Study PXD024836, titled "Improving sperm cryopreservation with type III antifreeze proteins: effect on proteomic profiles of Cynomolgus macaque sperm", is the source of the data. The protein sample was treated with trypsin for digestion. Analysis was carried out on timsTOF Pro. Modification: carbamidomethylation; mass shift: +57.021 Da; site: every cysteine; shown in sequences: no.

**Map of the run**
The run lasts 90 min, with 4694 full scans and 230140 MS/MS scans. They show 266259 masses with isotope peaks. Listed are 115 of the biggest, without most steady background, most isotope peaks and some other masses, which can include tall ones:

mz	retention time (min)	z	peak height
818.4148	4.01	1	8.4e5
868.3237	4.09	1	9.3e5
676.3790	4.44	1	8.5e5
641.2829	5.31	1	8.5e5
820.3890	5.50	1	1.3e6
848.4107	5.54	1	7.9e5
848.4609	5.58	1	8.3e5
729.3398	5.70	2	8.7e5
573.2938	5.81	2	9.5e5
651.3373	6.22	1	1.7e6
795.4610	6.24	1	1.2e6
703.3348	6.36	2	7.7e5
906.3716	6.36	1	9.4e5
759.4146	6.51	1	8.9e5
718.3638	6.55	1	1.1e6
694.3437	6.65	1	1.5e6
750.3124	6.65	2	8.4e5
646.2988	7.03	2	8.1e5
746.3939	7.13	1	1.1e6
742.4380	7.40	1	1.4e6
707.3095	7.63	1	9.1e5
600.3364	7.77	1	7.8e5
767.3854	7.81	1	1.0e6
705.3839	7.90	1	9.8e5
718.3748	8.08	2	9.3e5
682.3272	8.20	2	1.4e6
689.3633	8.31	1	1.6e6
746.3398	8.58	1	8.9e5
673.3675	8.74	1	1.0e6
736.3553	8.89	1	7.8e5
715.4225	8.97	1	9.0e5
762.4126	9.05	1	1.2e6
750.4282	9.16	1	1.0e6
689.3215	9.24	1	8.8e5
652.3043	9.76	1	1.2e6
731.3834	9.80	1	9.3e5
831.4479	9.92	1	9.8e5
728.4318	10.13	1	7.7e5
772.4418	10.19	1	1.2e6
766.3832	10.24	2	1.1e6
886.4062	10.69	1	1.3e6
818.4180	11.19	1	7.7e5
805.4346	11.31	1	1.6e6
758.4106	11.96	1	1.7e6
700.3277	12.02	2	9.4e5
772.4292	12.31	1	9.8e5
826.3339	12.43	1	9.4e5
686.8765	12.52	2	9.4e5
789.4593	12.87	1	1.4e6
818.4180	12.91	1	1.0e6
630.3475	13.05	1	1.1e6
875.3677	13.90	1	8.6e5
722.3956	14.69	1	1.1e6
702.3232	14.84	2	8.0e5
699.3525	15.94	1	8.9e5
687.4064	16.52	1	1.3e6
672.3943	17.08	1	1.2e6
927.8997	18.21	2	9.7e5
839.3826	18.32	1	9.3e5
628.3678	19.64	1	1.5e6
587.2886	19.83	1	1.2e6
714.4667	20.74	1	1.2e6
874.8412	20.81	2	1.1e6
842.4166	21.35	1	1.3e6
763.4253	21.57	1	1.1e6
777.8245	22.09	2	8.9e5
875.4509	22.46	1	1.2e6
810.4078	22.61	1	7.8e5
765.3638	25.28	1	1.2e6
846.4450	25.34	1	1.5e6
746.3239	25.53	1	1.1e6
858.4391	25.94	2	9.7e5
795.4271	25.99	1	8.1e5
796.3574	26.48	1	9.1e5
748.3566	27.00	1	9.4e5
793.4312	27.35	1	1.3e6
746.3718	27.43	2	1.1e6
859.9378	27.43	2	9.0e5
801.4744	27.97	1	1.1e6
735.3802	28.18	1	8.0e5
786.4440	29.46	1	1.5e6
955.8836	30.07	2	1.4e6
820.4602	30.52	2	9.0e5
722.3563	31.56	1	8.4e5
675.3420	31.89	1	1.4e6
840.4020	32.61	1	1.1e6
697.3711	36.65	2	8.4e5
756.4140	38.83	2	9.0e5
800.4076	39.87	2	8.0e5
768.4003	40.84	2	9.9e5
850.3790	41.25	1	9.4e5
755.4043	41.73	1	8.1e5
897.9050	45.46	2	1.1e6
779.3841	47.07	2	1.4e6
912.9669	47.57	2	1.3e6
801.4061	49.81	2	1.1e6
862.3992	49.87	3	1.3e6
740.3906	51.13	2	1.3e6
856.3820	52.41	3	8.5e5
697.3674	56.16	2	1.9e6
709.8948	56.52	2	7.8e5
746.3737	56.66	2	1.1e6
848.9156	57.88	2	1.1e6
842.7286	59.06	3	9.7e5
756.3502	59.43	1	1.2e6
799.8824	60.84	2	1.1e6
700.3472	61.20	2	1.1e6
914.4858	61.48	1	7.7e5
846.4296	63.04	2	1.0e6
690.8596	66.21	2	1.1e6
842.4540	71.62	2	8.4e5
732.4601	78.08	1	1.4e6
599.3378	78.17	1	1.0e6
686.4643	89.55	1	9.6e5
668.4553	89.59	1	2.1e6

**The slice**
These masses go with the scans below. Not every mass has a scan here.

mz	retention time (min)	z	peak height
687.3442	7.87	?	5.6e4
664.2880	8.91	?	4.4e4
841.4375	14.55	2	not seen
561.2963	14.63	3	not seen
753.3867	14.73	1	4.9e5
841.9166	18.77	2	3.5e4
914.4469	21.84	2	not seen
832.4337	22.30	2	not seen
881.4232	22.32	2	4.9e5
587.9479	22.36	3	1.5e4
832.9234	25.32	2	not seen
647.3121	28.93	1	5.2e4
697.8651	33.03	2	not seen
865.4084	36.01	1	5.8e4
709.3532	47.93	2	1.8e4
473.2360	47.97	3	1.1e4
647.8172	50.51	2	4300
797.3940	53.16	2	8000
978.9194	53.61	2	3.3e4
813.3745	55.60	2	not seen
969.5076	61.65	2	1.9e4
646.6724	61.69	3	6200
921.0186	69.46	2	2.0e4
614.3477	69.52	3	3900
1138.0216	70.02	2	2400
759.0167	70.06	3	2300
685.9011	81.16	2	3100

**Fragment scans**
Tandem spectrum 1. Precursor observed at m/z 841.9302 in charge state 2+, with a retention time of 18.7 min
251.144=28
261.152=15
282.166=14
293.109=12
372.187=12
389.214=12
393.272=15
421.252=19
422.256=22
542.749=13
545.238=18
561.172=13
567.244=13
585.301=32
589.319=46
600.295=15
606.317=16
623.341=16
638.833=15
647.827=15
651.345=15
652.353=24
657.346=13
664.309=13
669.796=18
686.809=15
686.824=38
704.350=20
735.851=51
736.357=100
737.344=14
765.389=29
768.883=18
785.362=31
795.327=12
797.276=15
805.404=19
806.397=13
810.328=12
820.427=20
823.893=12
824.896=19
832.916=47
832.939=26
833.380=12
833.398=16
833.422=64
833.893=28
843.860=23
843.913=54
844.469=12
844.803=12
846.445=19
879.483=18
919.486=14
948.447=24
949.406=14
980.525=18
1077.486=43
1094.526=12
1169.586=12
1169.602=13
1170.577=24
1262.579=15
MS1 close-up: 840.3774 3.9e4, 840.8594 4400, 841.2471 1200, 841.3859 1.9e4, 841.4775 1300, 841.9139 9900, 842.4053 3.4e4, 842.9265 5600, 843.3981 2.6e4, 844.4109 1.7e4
Top candidate: VIVSN[Deamidated]HNLTDTVQNK, probability 95%
Fragment assignments: 261.152 [y2], 372.187 [y3-NH3], 389.214 [y3], 585.301 [y10++], 589.319 [y5], 638.833 [b12-H2O++], 647.827 [b12++], 651.345 [b6], 704.350 [y6], 735.851 [y13++], 765.389 [b7], 768.883 [b14++], 805.404 [y7], 832.939 [parent-H2O++], 833.422 [parent-NH3++], 1094.526 [b10], 1169.586 [y10]

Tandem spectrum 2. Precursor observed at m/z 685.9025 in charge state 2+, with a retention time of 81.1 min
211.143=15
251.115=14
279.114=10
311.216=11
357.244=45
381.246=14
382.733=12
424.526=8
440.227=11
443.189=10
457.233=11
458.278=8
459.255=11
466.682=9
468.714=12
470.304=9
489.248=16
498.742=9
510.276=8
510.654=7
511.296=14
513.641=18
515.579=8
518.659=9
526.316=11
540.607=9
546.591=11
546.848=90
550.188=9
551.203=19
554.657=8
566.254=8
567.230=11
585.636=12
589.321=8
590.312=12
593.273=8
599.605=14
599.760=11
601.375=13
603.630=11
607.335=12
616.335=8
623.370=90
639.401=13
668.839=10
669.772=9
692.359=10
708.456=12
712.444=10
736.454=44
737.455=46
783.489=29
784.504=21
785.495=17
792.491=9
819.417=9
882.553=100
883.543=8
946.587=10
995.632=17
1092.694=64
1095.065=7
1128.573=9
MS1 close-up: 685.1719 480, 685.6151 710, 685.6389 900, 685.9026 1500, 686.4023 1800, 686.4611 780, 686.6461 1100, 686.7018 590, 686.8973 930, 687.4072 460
Top candidate: FMPIVAELIPLK, probability 85% / another sequence or form, probability 15%
Fragment assignments: 251.115 [a2], 279.114 [b2], 357.244 [y3], 381.246 [int PIVA], 489.248 [b4], 546.848 [y10++], 623.370 [int PIVAEL], 712.444 [y6], 783.489 [y7], 882.553 [y8], 995.632 [y9], 1092.694 [y10]

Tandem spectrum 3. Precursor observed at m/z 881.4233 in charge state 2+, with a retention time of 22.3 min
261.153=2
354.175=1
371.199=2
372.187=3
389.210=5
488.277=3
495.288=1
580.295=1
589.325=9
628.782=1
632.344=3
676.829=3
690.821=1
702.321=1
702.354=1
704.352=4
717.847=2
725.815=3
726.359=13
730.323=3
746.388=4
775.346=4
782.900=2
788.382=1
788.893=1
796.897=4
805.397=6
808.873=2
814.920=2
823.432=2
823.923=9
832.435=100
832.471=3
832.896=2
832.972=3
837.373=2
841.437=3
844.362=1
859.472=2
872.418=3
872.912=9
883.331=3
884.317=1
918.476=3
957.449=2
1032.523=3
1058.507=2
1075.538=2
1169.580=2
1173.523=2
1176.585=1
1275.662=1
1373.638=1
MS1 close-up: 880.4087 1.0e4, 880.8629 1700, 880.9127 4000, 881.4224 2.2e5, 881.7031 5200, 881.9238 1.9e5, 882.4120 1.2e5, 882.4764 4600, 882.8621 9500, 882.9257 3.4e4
Against scan 1, this peptide measures about 78.99 Da heavier. Shared peaks include scan 1's y2, y3, y5, y6, y7 and y10. Shifted by that mass, divided by the ion's charge: that scan's b6 to 730.323, b7 to 844.362, b10 to 1173.523, y13++ to 775.346.
Top candidate: VIVS[Phospho]NHNLTDTVQNK, probability 99%
Fragment assignments: 261.153 [y2], 371.199 [y3-H2O], 372.187 [y3-NH3], 389.210 [y3], 488.277 [y4], 495.288 [b5-H3PO4], 589.325 [y5], 628.782 [b11-H2O++], 632.344 [b6-H3PO4], 676.829 [y12-H3PO4++], 702.354 [b13-H3PO4++], 704.352 [y6], 725.815 [y12++], 726.359 [y13-H3PO4++], 730.323 [b6], 746.388 [b7-H3PO4], 775.346 [y13++], 782.900 [y14-H3PO4++], 805.397 [y7], 832.435 [parent-H3PO4++], 844.362 [b7], 859.472 [b8-H3PO4], 872.418 [parent-H2O++], 872.912 [parent-NH3++], 918.476 [y8], 957.449 [b8], 1032.523 [y9], 1075.538 [b10-H3PO4], 1169.580 [y10], 1173.523 [b10], 1176.585 [b11-H3PO4], 1275.662 [b12-H3PO4], 1373.638 [b12]

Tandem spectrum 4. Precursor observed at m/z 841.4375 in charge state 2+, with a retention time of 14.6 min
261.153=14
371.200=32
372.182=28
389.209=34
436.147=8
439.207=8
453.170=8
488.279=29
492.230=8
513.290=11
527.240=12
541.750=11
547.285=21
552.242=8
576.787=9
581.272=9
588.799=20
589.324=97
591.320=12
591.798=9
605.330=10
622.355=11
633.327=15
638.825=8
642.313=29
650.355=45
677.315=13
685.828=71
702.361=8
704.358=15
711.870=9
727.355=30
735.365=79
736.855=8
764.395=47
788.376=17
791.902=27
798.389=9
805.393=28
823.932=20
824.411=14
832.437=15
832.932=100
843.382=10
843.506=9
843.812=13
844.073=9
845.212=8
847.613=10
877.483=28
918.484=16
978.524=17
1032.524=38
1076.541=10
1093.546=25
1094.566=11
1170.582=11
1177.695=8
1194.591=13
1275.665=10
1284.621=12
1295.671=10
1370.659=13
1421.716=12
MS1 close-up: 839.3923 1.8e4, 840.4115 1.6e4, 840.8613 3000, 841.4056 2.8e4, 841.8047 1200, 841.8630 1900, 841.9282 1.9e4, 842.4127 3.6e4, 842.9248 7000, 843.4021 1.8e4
Compared with scan 1, this peptide measures about 0.99 Da lighter. The peaks in common include that scan's y2, y3, y5, y6 and y7. Shifted by that mass, divided by the ion's charge: that scan's b6 to 650.355, b7 to 764.395, b10 to 1093.546, y13++ to 735.365.
Top candidate: VIVSNHNLTDTVQNK, probability 99%
Fragment assignments: 261.153 [y2], 371.200 [y3-H2O], 372.182 [y3-NH3], 389.209 [y3], 488.279 [y4], 513.290 [b5], 547.285 [b10++], 576.787 [y10-NH3++], 588.799 [b11-H2O++], 589.324 [y5], 633.327 [b6-NH3], 638.825 [b12-NH3++], 642.313 [y11++], 650.355 [b6], 677.315 [y12-NH3++], 685.828 [y12++], 702.361 [b13-H2O++], 704.358 [y6], 735.365 [y13++], 764.395 [b7], 788.376 [y7-NH3], 791.902 [y14++], 805.393 [y7], 832.437 [parent-H2O++], 832.932 [parent-NH3++], 877.483 [b8], 918.484 [y8], 978.524 [b9], 1032.524 [y9], 1076.541 [b10-NH3], 1093.546 [b10], 1194.591 [b11], 1275.665 [b12-H2O], 1370.659 [y12], 1421.716 [b13]

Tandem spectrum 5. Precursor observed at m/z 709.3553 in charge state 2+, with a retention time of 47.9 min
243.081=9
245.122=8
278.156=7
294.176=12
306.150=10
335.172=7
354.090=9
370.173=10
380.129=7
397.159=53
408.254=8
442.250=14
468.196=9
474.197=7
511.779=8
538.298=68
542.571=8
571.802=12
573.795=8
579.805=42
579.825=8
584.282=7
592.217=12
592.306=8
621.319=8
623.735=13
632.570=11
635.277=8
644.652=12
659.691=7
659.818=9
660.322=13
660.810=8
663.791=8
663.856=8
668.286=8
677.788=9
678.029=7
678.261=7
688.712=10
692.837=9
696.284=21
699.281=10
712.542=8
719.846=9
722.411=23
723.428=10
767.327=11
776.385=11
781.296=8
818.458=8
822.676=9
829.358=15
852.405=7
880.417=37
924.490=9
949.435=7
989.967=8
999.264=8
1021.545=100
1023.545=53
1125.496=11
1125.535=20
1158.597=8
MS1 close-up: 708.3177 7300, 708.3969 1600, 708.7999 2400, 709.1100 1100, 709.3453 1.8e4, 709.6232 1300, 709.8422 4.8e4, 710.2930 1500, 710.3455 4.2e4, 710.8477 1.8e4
Top candidate: VCHPAMALPFFK, probability 99%
Fragment assignments: 294.176 [y2], 306.150 [int HPA], 397.159 [b3], 538.298 [y4], 579.805 [y10++], 659.818 [y11++], 660.322 [y11++ isotope], 696.284 [b6], 722.411 [y6], 767.327 [b7], 880.417 [b8], 924.490 [y8], 1021.545 [y9], 1158.597 [y10]

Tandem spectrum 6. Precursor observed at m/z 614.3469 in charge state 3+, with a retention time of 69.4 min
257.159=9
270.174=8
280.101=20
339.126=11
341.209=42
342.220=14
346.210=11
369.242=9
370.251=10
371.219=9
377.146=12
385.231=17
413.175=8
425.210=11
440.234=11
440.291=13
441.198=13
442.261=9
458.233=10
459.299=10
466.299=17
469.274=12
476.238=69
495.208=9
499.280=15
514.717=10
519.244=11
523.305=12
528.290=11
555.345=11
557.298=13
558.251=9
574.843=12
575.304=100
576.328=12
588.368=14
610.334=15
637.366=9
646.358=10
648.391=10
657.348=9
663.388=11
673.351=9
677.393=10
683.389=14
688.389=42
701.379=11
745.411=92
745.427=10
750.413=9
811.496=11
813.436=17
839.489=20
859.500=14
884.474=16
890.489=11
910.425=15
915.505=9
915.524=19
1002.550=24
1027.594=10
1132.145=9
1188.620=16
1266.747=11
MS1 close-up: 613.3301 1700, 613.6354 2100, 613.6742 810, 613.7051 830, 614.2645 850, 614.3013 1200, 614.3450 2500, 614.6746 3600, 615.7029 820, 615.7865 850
Top candidate: GLVAVITGGASGLGLVTAER, probability 90%
Fragment assignments: 270.174 [b3], 341.209 [b4], 440.291 [b5], 458.233 [y4-H2O], 476.238 [y4], 528.290 [y11-H2O++], 557.298 [y5-H2O], 575.304 [y5], 688.389 [y6], 701.379 [y15++], 745.427 [y7], 811.496 [a10], 839.489 [b10], 915.524 [y9], 1002.550 [y10], 1266.747 [b15]

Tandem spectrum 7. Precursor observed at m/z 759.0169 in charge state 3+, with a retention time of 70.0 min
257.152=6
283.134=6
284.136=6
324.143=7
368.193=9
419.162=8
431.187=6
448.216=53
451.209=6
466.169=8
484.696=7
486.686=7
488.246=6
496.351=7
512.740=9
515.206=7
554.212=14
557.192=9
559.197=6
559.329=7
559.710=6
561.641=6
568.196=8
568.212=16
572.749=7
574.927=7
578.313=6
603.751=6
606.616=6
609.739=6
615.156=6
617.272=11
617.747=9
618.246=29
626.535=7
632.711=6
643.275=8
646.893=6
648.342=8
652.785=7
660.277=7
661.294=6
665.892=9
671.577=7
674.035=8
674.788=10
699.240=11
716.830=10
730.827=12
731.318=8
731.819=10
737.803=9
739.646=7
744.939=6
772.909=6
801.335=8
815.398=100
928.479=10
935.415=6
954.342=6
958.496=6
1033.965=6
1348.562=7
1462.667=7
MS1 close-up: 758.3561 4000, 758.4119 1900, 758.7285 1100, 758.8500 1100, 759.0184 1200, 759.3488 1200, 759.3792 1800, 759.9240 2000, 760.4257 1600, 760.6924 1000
Top candidate: GQHCDTWSYVLIPAAQPGQF, probability 90%
Fragment assignments: 431.187 [y4-NH3], 448.216 [y4], 486.686 [b8++], 568.212 [b9++], 617.747 [b10++], 699.240 [b6], 730.827 [b12++], 815.398 [y8], 928.479 [y9], 954.342 [b8-H2O]

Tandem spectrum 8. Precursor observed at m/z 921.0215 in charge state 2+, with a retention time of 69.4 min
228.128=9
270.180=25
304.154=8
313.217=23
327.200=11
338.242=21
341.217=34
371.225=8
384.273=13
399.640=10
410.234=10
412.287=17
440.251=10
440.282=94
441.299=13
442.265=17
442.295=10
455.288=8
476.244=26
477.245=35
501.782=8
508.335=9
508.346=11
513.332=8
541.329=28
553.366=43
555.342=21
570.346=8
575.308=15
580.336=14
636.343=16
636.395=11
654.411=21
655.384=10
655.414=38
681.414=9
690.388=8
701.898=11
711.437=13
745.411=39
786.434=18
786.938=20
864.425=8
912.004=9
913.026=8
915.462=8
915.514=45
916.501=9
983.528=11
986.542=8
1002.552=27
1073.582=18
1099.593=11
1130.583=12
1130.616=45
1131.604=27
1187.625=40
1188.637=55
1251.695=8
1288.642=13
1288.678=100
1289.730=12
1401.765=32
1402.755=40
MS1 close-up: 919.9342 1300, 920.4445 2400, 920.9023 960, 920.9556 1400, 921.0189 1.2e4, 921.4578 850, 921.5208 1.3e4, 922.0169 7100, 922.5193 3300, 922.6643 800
Same neutral mass as scan 6, in a different charge state and at about the same time. The peaks in common include scan 6's b3, b4, b5, y4, y5, y7, y9 and y10.
Top candidate: GLVAVITGGASGLGLVTAER, probability 99%
Fragment assignments: 270.180 [b3], 304.154 [y2], 341.217 [b4], 371.225 [int VITG], 412.287 [a5], 440.282 [b5], 476.244 [y4], 501.782 [y10++], 553.366 [b6], 575.308 [y5], 636.395 [b7-H2O], 654.411 [b7], 711.437 [b8], 745.411 [y7], 786.434 [y17++], 786.938 [y17++ isotope], 912.004 [parent-H2O++], 915.514 [y9], 983.528 [b12], 1002.552 [y10], 1073.582 [y11], 1130.616 [y12], 1187.625 [y13], 1188.637 [y13 isotope], 1288.678 [y14], 1401.765 [y15]

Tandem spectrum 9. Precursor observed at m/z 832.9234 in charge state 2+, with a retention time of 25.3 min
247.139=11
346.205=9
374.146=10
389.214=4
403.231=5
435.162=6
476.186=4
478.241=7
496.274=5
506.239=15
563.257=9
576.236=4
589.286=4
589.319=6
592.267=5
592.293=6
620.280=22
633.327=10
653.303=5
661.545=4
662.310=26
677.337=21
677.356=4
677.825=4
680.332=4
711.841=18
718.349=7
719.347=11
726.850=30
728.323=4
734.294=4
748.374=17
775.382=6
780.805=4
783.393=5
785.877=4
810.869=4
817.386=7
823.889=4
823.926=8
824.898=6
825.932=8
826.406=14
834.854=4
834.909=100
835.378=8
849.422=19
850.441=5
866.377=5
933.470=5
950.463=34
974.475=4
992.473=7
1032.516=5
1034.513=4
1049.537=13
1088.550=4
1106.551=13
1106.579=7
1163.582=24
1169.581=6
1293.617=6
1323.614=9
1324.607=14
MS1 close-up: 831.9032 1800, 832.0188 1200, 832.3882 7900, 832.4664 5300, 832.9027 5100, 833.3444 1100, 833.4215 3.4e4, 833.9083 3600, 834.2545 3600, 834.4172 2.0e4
Top candidate: VIVSN[Ammonia-loss]HNLTDTVQNK, probability 40% / another sequence or form, probability 60%
Fragment assignments: 389.214 [y3], 496.274 [b5], 589.286 [b11++], 589.319 [y5], 633.327 [b6], 718.349 [y13-NH3++], 726.850 [y13++], 783.393 [y14++], 823.926 [parent-H2O++], 1032.516 [y9], 1169.581 [y10]

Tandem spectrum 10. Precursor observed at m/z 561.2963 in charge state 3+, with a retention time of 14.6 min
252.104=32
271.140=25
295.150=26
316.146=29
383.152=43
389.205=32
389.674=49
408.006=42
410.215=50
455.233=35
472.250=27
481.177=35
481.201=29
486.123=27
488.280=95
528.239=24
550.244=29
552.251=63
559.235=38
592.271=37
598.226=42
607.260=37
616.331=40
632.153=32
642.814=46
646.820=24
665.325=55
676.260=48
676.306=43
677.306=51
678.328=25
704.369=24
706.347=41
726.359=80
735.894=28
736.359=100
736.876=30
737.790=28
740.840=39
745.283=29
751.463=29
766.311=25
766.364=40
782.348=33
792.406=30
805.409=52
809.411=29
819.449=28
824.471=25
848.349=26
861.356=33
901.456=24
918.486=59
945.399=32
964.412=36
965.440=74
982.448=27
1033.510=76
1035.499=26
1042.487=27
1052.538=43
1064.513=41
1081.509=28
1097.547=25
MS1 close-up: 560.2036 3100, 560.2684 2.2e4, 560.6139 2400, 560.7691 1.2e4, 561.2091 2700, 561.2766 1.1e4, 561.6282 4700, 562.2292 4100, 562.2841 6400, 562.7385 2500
Same neutral mass as scan 4, in a different charge state and at about the same time. Shared peaks include scan 4's y4, y6, y7 and y8.
Top candidate: VIVSNHNLTDTVQNK, probability 90%
Fragment assignments: 488.280 [y4], 704.369 [y6], 726.359 [y13-H2O++], 805.409 [y7], 901.456 [y8-NH3], 918.486 [y8]

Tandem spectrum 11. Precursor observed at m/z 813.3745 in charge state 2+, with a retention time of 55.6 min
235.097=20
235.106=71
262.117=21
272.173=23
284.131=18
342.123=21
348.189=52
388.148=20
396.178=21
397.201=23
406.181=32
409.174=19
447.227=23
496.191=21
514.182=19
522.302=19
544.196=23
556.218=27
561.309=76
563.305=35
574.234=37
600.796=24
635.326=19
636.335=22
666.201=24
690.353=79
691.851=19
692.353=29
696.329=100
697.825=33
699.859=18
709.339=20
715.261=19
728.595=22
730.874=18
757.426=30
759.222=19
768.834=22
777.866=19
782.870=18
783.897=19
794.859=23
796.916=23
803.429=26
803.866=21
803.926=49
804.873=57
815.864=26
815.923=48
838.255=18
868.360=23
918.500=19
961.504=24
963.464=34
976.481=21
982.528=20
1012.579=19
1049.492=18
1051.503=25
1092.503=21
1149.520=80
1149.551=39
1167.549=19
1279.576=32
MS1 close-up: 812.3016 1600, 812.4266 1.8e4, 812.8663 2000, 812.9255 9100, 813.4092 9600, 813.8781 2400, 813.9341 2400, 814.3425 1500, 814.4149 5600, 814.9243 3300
Top candidate: AYLEGECLEWLSR, probability 99%
Fragment assignments: 235.106 [b2], 348.189 [b3], 561.309 [y4], 690.353 [y5], 696.329 [y11++], 777.866 [y12++], 803.429 [y6], 804.873 [parent-NH3++], 963.464 [y7], 1092.503 [y8], 1149.520 [y9]

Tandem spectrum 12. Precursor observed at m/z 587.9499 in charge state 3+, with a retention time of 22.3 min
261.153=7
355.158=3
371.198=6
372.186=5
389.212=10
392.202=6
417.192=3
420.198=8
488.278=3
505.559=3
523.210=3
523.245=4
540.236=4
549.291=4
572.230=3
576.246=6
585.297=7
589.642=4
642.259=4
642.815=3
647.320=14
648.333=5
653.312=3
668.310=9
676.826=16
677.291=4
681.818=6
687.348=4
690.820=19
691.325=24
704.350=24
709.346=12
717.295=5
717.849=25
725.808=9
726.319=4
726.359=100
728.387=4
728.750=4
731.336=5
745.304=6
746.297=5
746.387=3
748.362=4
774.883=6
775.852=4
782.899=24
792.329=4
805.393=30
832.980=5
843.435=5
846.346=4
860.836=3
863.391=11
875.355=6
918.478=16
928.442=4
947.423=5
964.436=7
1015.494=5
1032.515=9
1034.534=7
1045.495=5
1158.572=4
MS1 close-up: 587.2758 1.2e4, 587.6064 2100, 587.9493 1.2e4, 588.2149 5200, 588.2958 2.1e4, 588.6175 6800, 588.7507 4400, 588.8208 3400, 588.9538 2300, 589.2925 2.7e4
The same neutral mass as scan 3, in a different charge state and at about the same time. Recurring here: that scan's y2, y3, y4, y6, y7, y8, y9 and y12++.
Top candidate: VIVS[Phospho]NHNLTDTVQNK, probability 98%
Fragment assignments: 261.153 [y2], 371.198 [y3-H2O], 372.186 [y3-NH3], 389.212 [y3], 417.192 [int TDTV], 488.278 [y4], 576.246 [b5-NH3], 585.297 [y10++], 676.826 [y12-H3PO4++], 704.350 [y6], 717.295 [y12-NH3++], 725.808 [y12++], 726.359 [y13-H3PO4++], 746.387 [b7-H3PO4], 782.899 [y14-H3PO4++], 805.393 [y7], 918.478 [y8], 1015.494 [y9-NH3], 1032.515 [y9]

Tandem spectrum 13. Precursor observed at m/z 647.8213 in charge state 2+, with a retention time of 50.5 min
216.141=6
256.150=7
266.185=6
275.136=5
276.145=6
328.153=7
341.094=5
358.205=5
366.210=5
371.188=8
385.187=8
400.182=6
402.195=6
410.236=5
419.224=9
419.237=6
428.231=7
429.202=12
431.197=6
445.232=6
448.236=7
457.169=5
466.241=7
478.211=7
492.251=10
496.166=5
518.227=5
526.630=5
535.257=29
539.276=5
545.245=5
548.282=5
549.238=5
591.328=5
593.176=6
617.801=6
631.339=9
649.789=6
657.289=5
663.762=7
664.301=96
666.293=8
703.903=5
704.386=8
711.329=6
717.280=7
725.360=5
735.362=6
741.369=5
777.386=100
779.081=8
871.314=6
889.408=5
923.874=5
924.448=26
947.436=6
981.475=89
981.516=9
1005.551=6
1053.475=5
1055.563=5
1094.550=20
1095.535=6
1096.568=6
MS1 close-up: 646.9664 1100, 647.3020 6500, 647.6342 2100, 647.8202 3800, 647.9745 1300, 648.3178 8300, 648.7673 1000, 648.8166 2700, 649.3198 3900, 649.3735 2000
Top candidate: AELGFLESCLR, probability 99%
Fragment assignments: 371.188 [b4], 431.197 [y3-NH3], 448.236 [y3], 518.227 [y4-NH3], 535.257 [y4], 539.276 [y9-NH3++], 631.339 [b6], 664.301 [y5], 777.386 [y6], 924.448 [y7], 981.475 [y8], 1094.550 [y9]

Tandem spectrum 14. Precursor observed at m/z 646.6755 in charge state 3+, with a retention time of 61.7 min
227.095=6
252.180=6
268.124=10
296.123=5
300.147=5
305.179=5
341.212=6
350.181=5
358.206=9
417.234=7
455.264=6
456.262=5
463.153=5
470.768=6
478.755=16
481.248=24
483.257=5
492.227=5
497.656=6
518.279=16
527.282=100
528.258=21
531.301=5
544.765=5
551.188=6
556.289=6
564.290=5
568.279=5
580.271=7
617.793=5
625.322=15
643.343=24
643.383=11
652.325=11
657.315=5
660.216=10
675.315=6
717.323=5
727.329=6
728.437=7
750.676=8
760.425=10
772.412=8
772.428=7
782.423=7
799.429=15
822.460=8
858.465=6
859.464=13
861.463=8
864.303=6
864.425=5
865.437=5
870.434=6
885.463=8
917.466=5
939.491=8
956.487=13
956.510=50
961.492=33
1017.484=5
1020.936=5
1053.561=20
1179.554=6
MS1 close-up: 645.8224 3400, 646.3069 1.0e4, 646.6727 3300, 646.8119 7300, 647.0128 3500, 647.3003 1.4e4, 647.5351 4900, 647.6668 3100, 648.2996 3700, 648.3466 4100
Top candidate: PLFPTSLEPPSELQVQR, probability 99%
Fragment assignments: 358.206 [b3], 455.264 [b4], 478.755 [y8++], 518.279 [y9-H2O++], 527.282 [y9++], 625.322 [b6-H2O], 643.343 [b6], 643.383 [y5], 652.325 [int PPSELQ], 772.428 [y6], 859.464 [y7], 885.463 [b8], 939.491 [y8-NH3], 956.510 [y8], 1053.561 [y9]

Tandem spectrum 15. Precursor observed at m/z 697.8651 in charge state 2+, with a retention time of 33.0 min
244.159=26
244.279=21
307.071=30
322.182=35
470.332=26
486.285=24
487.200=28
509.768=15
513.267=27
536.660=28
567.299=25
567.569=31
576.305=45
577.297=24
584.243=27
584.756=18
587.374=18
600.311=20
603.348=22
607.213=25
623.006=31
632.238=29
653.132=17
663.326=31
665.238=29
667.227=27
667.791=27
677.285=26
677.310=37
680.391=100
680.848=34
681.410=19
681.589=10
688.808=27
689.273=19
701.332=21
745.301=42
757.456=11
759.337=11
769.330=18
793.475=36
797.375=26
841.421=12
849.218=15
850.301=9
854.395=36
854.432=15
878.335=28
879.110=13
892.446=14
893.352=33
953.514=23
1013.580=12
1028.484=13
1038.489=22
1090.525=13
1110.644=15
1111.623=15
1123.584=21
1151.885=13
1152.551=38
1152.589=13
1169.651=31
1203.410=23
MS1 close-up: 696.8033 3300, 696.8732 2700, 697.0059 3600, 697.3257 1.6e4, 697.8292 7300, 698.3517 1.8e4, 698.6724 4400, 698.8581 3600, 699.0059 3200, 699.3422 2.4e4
Top candidate: DKPTCIPPELPK, probability 99%
Fragment assignments: 244.159 [y2], 486.285 [y4], 567.299 [y10-H2O++], 576.305 [y10++], 584.243 [b5-H2O], 680.391 [y6], 793.475 [y7], 953.514 [y8], 1038.489 [b9]

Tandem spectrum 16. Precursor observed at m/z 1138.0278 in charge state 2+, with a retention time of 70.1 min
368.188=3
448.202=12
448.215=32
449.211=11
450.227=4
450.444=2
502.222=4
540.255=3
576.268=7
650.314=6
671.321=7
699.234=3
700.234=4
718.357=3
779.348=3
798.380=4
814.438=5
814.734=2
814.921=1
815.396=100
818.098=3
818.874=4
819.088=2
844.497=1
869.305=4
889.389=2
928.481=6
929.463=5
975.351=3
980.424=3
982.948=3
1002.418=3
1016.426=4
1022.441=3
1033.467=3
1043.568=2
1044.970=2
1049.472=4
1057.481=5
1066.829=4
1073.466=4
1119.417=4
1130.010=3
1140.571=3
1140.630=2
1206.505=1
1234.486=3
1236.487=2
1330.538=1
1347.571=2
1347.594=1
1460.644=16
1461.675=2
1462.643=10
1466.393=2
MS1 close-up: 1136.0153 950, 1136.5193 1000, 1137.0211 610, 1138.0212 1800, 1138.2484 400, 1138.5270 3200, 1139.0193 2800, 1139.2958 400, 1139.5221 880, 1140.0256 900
The same neutral mass as scan 7, in a different charge state and at about the same time. Recurring here: scan 7's b6, y4, y8 and y9.
Top candidate: GQHCDTWSYVLIPAAQPGQF, probability 90%
Fragment assignments: 368.188 [int PAAQ], 448.215 [y4], 576.268 [y5], 699.234 [b6], 718.357 [y7], 779.348 [b13++], 798.380 [y8-NH3], 815.396 [y8], 928.481 [y9], 982.948 [b18-NH3++], 1140.630 [y11], 1234.486 [b10], 1330.538 [b11-NH3], 1347.571 [b11], 1460.644 [b12]

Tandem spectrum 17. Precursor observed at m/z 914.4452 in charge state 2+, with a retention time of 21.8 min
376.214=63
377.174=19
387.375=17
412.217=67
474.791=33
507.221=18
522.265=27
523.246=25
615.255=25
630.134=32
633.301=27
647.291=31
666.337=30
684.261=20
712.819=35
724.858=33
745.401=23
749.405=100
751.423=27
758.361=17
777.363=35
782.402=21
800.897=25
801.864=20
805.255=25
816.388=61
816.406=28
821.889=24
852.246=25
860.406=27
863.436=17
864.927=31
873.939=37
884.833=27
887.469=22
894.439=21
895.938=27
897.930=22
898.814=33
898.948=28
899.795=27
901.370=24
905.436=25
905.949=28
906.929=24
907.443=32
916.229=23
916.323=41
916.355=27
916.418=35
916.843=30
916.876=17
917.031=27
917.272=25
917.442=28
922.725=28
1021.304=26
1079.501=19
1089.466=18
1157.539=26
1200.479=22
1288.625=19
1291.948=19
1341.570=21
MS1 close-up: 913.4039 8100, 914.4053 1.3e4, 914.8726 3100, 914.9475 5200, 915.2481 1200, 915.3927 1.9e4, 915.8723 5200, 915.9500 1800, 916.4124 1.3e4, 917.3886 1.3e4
Top candidate: PVTNQIECHPYLTQK, probability 98%
Fragment assignments: 376.214 [y3], 412.217 [b4], 522.265 [b5-H2O], 523.246 [b5-NH3], 749.405 [y6], 777.363 [b13++], 782.402 [b7], 816.388 [y13++], 905.436 [parent-H2O++], 905.949 [parent-NH3++], 1079.501 [b9], 1157.539 [y9-H2O], 1288.625 [y10]

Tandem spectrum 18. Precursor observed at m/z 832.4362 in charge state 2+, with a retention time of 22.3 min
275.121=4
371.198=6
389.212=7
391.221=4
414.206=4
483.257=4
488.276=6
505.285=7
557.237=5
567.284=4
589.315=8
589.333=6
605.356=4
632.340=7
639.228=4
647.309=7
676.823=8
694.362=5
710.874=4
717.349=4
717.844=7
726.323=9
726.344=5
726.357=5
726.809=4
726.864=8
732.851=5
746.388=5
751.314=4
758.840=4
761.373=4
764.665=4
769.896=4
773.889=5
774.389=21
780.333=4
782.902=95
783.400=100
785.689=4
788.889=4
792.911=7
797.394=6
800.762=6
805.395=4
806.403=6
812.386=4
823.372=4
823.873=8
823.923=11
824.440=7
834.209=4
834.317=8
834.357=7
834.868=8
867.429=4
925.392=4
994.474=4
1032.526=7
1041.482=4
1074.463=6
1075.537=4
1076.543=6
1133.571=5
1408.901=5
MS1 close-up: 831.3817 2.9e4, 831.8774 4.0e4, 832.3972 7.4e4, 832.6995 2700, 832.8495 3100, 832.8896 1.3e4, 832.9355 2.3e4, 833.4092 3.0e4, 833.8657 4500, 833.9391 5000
Compared with scan 4, this peptide measures about 18.00 Da lighter. Shared peaks include that scan's y3, y4, y5, y7 and y9. Shifted by that mass, divided by the ion's charge: that scan's b6 to 632.340, b7 to 746.388, b10 to 1075.537, y12++ to 676.823, y13++ to 726.357.
Top candidate: VIVS[Dehydrated]NHNLTDTVQNK, probability 85% / another sequence or form, probability 15%
Fragment assignments: 371.198 [y3-H2O], 389.212 [y3], 488.276 [y4], 589.333 [y5], 632.340 [b6], 676.823 [y12++], 717.349 [y13-H2O++], 717.844 [y13-NH3++], 726.357 [y13++], 726.864 [y13++ isotope], 746.388 [b7], 773.889 [y14-H2O++], 774.389 [y14-NH3++], 782.902 [y14++], 783.400 [y14++ isotope], 805.395 [y7], 823.923 [parent-NH3++], 1032.526 [y9], 1075.537 [b10]

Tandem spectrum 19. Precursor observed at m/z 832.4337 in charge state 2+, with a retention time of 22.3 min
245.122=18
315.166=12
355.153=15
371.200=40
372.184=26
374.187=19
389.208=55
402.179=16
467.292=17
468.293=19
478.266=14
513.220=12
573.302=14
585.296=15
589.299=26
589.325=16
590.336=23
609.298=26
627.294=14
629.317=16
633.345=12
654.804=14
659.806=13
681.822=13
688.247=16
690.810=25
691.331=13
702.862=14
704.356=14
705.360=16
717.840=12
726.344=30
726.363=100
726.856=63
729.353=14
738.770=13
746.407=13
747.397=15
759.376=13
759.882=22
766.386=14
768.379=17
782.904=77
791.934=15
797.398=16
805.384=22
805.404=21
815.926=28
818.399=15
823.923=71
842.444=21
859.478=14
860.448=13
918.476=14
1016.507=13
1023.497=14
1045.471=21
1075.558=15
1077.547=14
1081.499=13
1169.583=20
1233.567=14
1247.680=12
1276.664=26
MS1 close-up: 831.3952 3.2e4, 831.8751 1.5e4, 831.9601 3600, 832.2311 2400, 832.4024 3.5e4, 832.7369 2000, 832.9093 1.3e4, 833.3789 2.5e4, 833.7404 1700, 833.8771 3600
The same precursor as scan 18 and at about the same time. Recurring here: scan 18's b10, y3, y5, y7, y13++ and y14++.
Top candidate: VIVS[Dehydrated]NHNLTDTVQNK, probability 85% / another sequence or form, probability 15%
Fragment assignments: 371.200 [y3-H2O], 372.184 [y3-NH3], 389.208 [y3], 478.266 [b5-NH3], 585.296 [y10++], 589.325 [y5], 704.356 [y6], 717.840 [y13-NH3++], 726.363 [y13++], 746.407 [b7], 759.376 [b14++], 759.882 [b14++ isotope], 782.904 [y14++], 805.404 [y7], 823.923 [parent-NH3++], 842.444 [b8-NH3], 859.478 [b8], 918.476 [y8], 1075.558 [b10], 1169.583 [y10]

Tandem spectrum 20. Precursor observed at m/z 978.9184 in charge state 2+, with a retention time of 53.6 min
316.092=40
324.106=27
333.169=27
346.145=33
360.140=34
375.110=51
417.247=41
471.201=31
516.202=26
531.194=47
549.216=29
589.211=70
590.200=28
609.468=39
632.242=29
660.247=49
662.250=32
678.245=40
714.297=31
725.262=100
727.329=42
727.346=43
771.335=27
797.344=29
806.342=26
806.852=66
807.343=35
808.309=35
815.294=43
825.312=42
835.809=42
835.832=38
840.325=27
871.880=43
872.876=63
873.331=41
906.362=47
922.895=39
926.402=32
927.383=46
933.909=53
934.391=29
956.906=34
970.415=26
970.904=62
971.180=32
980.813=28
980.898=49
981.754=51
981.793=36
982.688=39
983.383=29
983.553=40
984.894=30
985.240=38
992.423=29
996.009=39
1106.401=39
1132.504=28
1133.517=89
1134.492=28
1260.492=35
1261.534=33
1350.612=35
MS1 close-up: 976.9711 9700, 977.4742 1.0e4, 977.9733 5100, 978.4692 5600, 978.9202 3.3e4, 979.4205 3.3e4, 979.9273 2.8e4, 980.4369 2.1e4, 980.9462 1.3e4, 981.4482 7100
Top candidate: DVMCTAFHDNEETFLK, probability 65% / another sequence or form, probability 35%
Fragment assignments: 346.145 [b3], 589.211 [b5-H2O], 660.247 [b6-H2O], 678.245 [b6], 725.262 [b12++], 797.344 [y13-H2O++], 806.342 [y13++], 825.312 [b7], 840.325 [b14-H2O++], 871.880 [y14++], 970.415 [parent-NH3++], 1132.504 [y9], 1350.612 [y11]

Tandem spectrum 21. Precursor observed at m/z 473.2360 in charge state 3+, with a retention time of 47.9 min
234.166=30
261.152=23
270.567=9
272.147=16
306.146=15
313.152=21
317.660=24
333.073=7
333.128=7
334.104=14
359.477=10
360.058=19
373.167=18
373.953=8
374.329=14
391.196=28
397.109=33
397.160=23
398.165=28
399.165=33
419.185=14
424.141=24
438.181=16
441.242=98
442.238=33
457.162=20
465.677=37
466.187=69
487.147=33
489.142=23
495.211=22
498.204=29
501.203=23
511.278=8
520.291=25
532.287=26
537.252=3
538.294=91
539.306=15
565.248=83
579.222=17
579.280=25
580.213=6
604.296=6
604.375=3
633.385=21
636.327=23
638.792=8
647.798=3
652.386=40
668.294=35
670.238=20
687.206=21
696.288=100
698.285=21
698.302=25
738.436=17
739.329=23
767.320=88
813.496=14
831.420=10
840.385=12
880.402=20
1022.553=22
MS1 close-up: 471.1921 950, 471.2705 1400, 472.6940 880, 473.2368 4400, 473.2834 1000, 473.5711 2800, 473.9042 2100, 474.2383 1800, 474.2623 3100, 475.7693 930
Same neutral mass as scan 5, at another charge and at about the same time. Shared peaks include that scan's b3, b6, b7, b8 and y4.
Top candidate: VCHPAMALPFFK, probability 99%
Fragment assignments: 397.160 [b3], 441.242 [y3], 511.278 [y9++], 537.252 [a5], 538.294 [y4], 565.248 [b5], 668.294 [a6], 696.288 [b6], 739.329 [a7], 767.320 [b7], 880.402 [b8]

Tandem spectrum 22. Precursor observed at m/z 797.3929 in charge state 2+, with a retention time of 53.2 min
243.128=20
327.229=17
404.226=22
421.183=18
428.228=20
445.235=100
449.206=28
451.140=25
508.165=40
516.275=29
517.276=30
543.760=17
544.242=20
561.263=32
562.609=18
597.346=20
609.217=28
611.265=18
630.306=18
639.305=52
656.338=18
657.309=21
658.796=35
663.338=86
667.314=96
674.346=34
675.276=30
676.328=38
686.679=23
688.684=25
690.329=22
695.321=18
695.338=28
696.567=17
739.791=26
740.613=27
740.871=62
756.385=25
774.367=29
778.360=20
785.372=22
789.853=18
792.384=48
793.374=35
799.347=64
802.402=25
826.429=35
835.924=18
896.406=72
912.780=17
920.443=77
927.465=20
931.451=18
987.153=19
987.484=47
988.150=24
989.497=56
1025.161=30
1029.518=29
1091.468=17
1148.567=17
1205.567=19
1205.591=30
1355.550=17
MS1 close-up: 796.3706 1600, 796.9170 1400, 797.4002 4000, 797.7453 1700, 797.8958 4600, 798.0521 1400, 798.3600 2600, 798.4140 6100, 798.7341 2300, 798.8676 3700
Top candidate: ELFGNLQEFAGPSGK, probability 99%
Fragment assignments: 243.128 [b2], 445.235 [y5], 516.275 [y6], 544.242 [b5-NH3], 561.263 [b5], 656.338 [b6-H2O], 663.338 [y7], 674.346 [b6], 676.328 [y13++], 774.367 [y8-H2O], 785.372 [b7-NH3], 792.384 [y8], 802.402 [b7], 920.443 [y9], 931.451 [b8]

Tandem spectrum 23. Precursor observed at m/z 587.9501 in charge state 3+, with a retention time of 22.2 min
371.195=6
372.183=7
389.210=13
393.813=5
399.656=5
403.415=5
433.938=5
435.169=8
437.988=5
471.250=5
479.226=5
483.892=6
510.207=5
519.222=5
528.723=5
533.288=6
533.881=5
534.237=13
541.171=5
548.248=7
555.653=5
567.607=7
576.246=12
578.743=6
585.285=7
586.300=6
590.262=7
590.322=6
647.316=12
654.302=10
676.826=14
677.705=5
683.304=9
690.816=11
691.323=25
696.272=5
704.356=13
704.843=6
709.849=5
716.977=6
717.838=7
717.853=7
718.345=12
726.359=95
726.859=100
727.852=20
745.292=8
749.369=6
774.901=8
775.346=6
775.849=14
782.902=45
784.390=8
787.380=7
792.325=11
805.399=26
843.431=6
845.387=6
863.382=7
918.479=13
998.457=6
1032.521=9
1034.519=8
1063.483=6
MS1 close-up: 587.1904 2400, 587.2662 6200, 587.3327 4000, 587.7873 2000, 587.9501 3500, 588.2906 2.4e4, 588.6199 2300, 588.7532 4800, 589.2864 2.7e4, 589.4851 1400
Same precursor as scan 12 and at about the same time. The peaks in common include scan 12's y3, y6, y7, y8 and y9.
Top candidate: VIVS[Phospho]NHNLTDTVQNK, probability 95%
Fragment assignments: 372.183 [y3-NH3], 389.210 [y3], 471.250 [y4-NH3], 479.226 [b4], 676.826 [y12-H3PO4++], 704.356 [y6], 726.359 [y13-H3PO4++], 726.859 [y13-H3PO4++ isotope], 775.346 [y13++], 782.902 [y14-H3PO4++], 787.380 [y7-H2O], 805.399 [y7], 918.479 [y8], 1032.521 [y9]

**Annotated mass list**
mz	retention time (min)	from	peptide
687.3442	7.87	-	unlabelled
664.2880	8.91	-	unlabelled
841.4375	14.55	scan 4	VIVSNHNLTDTVQNK
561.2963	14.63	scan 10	VIVSNHNLTDTVQNK
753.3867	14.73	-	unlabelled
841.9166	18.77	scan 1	VIVSN[Deamidated]HNLTDTVQNK
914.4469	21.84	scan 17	PVTNQIECHPYLTQK
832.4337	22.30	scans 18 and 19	VIVS[Dehydrated]NHNLTDTVQNK
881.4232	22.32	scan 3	VIVS[Phospho]NHNLTDTVQNK
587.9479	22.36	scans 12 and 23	VIVS[Phospho]NHNLTDTVQNK
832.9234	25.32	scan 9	VIVSN[Ammonia-loss]HNLTDTVQNK (only a guess)
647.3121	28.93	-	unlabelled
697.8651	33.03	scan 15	DKPTCIPPELPK
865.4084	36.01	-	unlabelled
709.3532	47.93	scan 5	VCHPAMALPFFK
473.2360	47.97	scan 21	VCHPAMALPFFK
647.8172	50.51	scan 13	AELGFLESCLR
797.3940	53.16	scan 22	ELFGNLQEFAGPSGK
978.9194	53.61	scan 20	DVMCTAFHDNEETFLK (uncertain)
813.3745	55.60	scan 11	AYLEGECLEWLSR
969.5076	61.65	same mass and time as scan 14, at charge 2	PLFPTSLEPPSELQVQR
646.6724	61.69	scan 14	PLFPTSLEPPSELQVQR
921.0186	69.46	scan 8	GLVAVITGGASGLGLVTAER
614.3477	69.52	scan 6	GLVAVITGGASGLGLVTAER
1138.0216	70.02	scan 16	GQHCDTWSYVLIPAAQPGQF
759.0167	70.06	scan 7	GQHCDTWSYVLIPAAQPGQF
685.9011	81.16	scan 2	FMPIVAELIPLK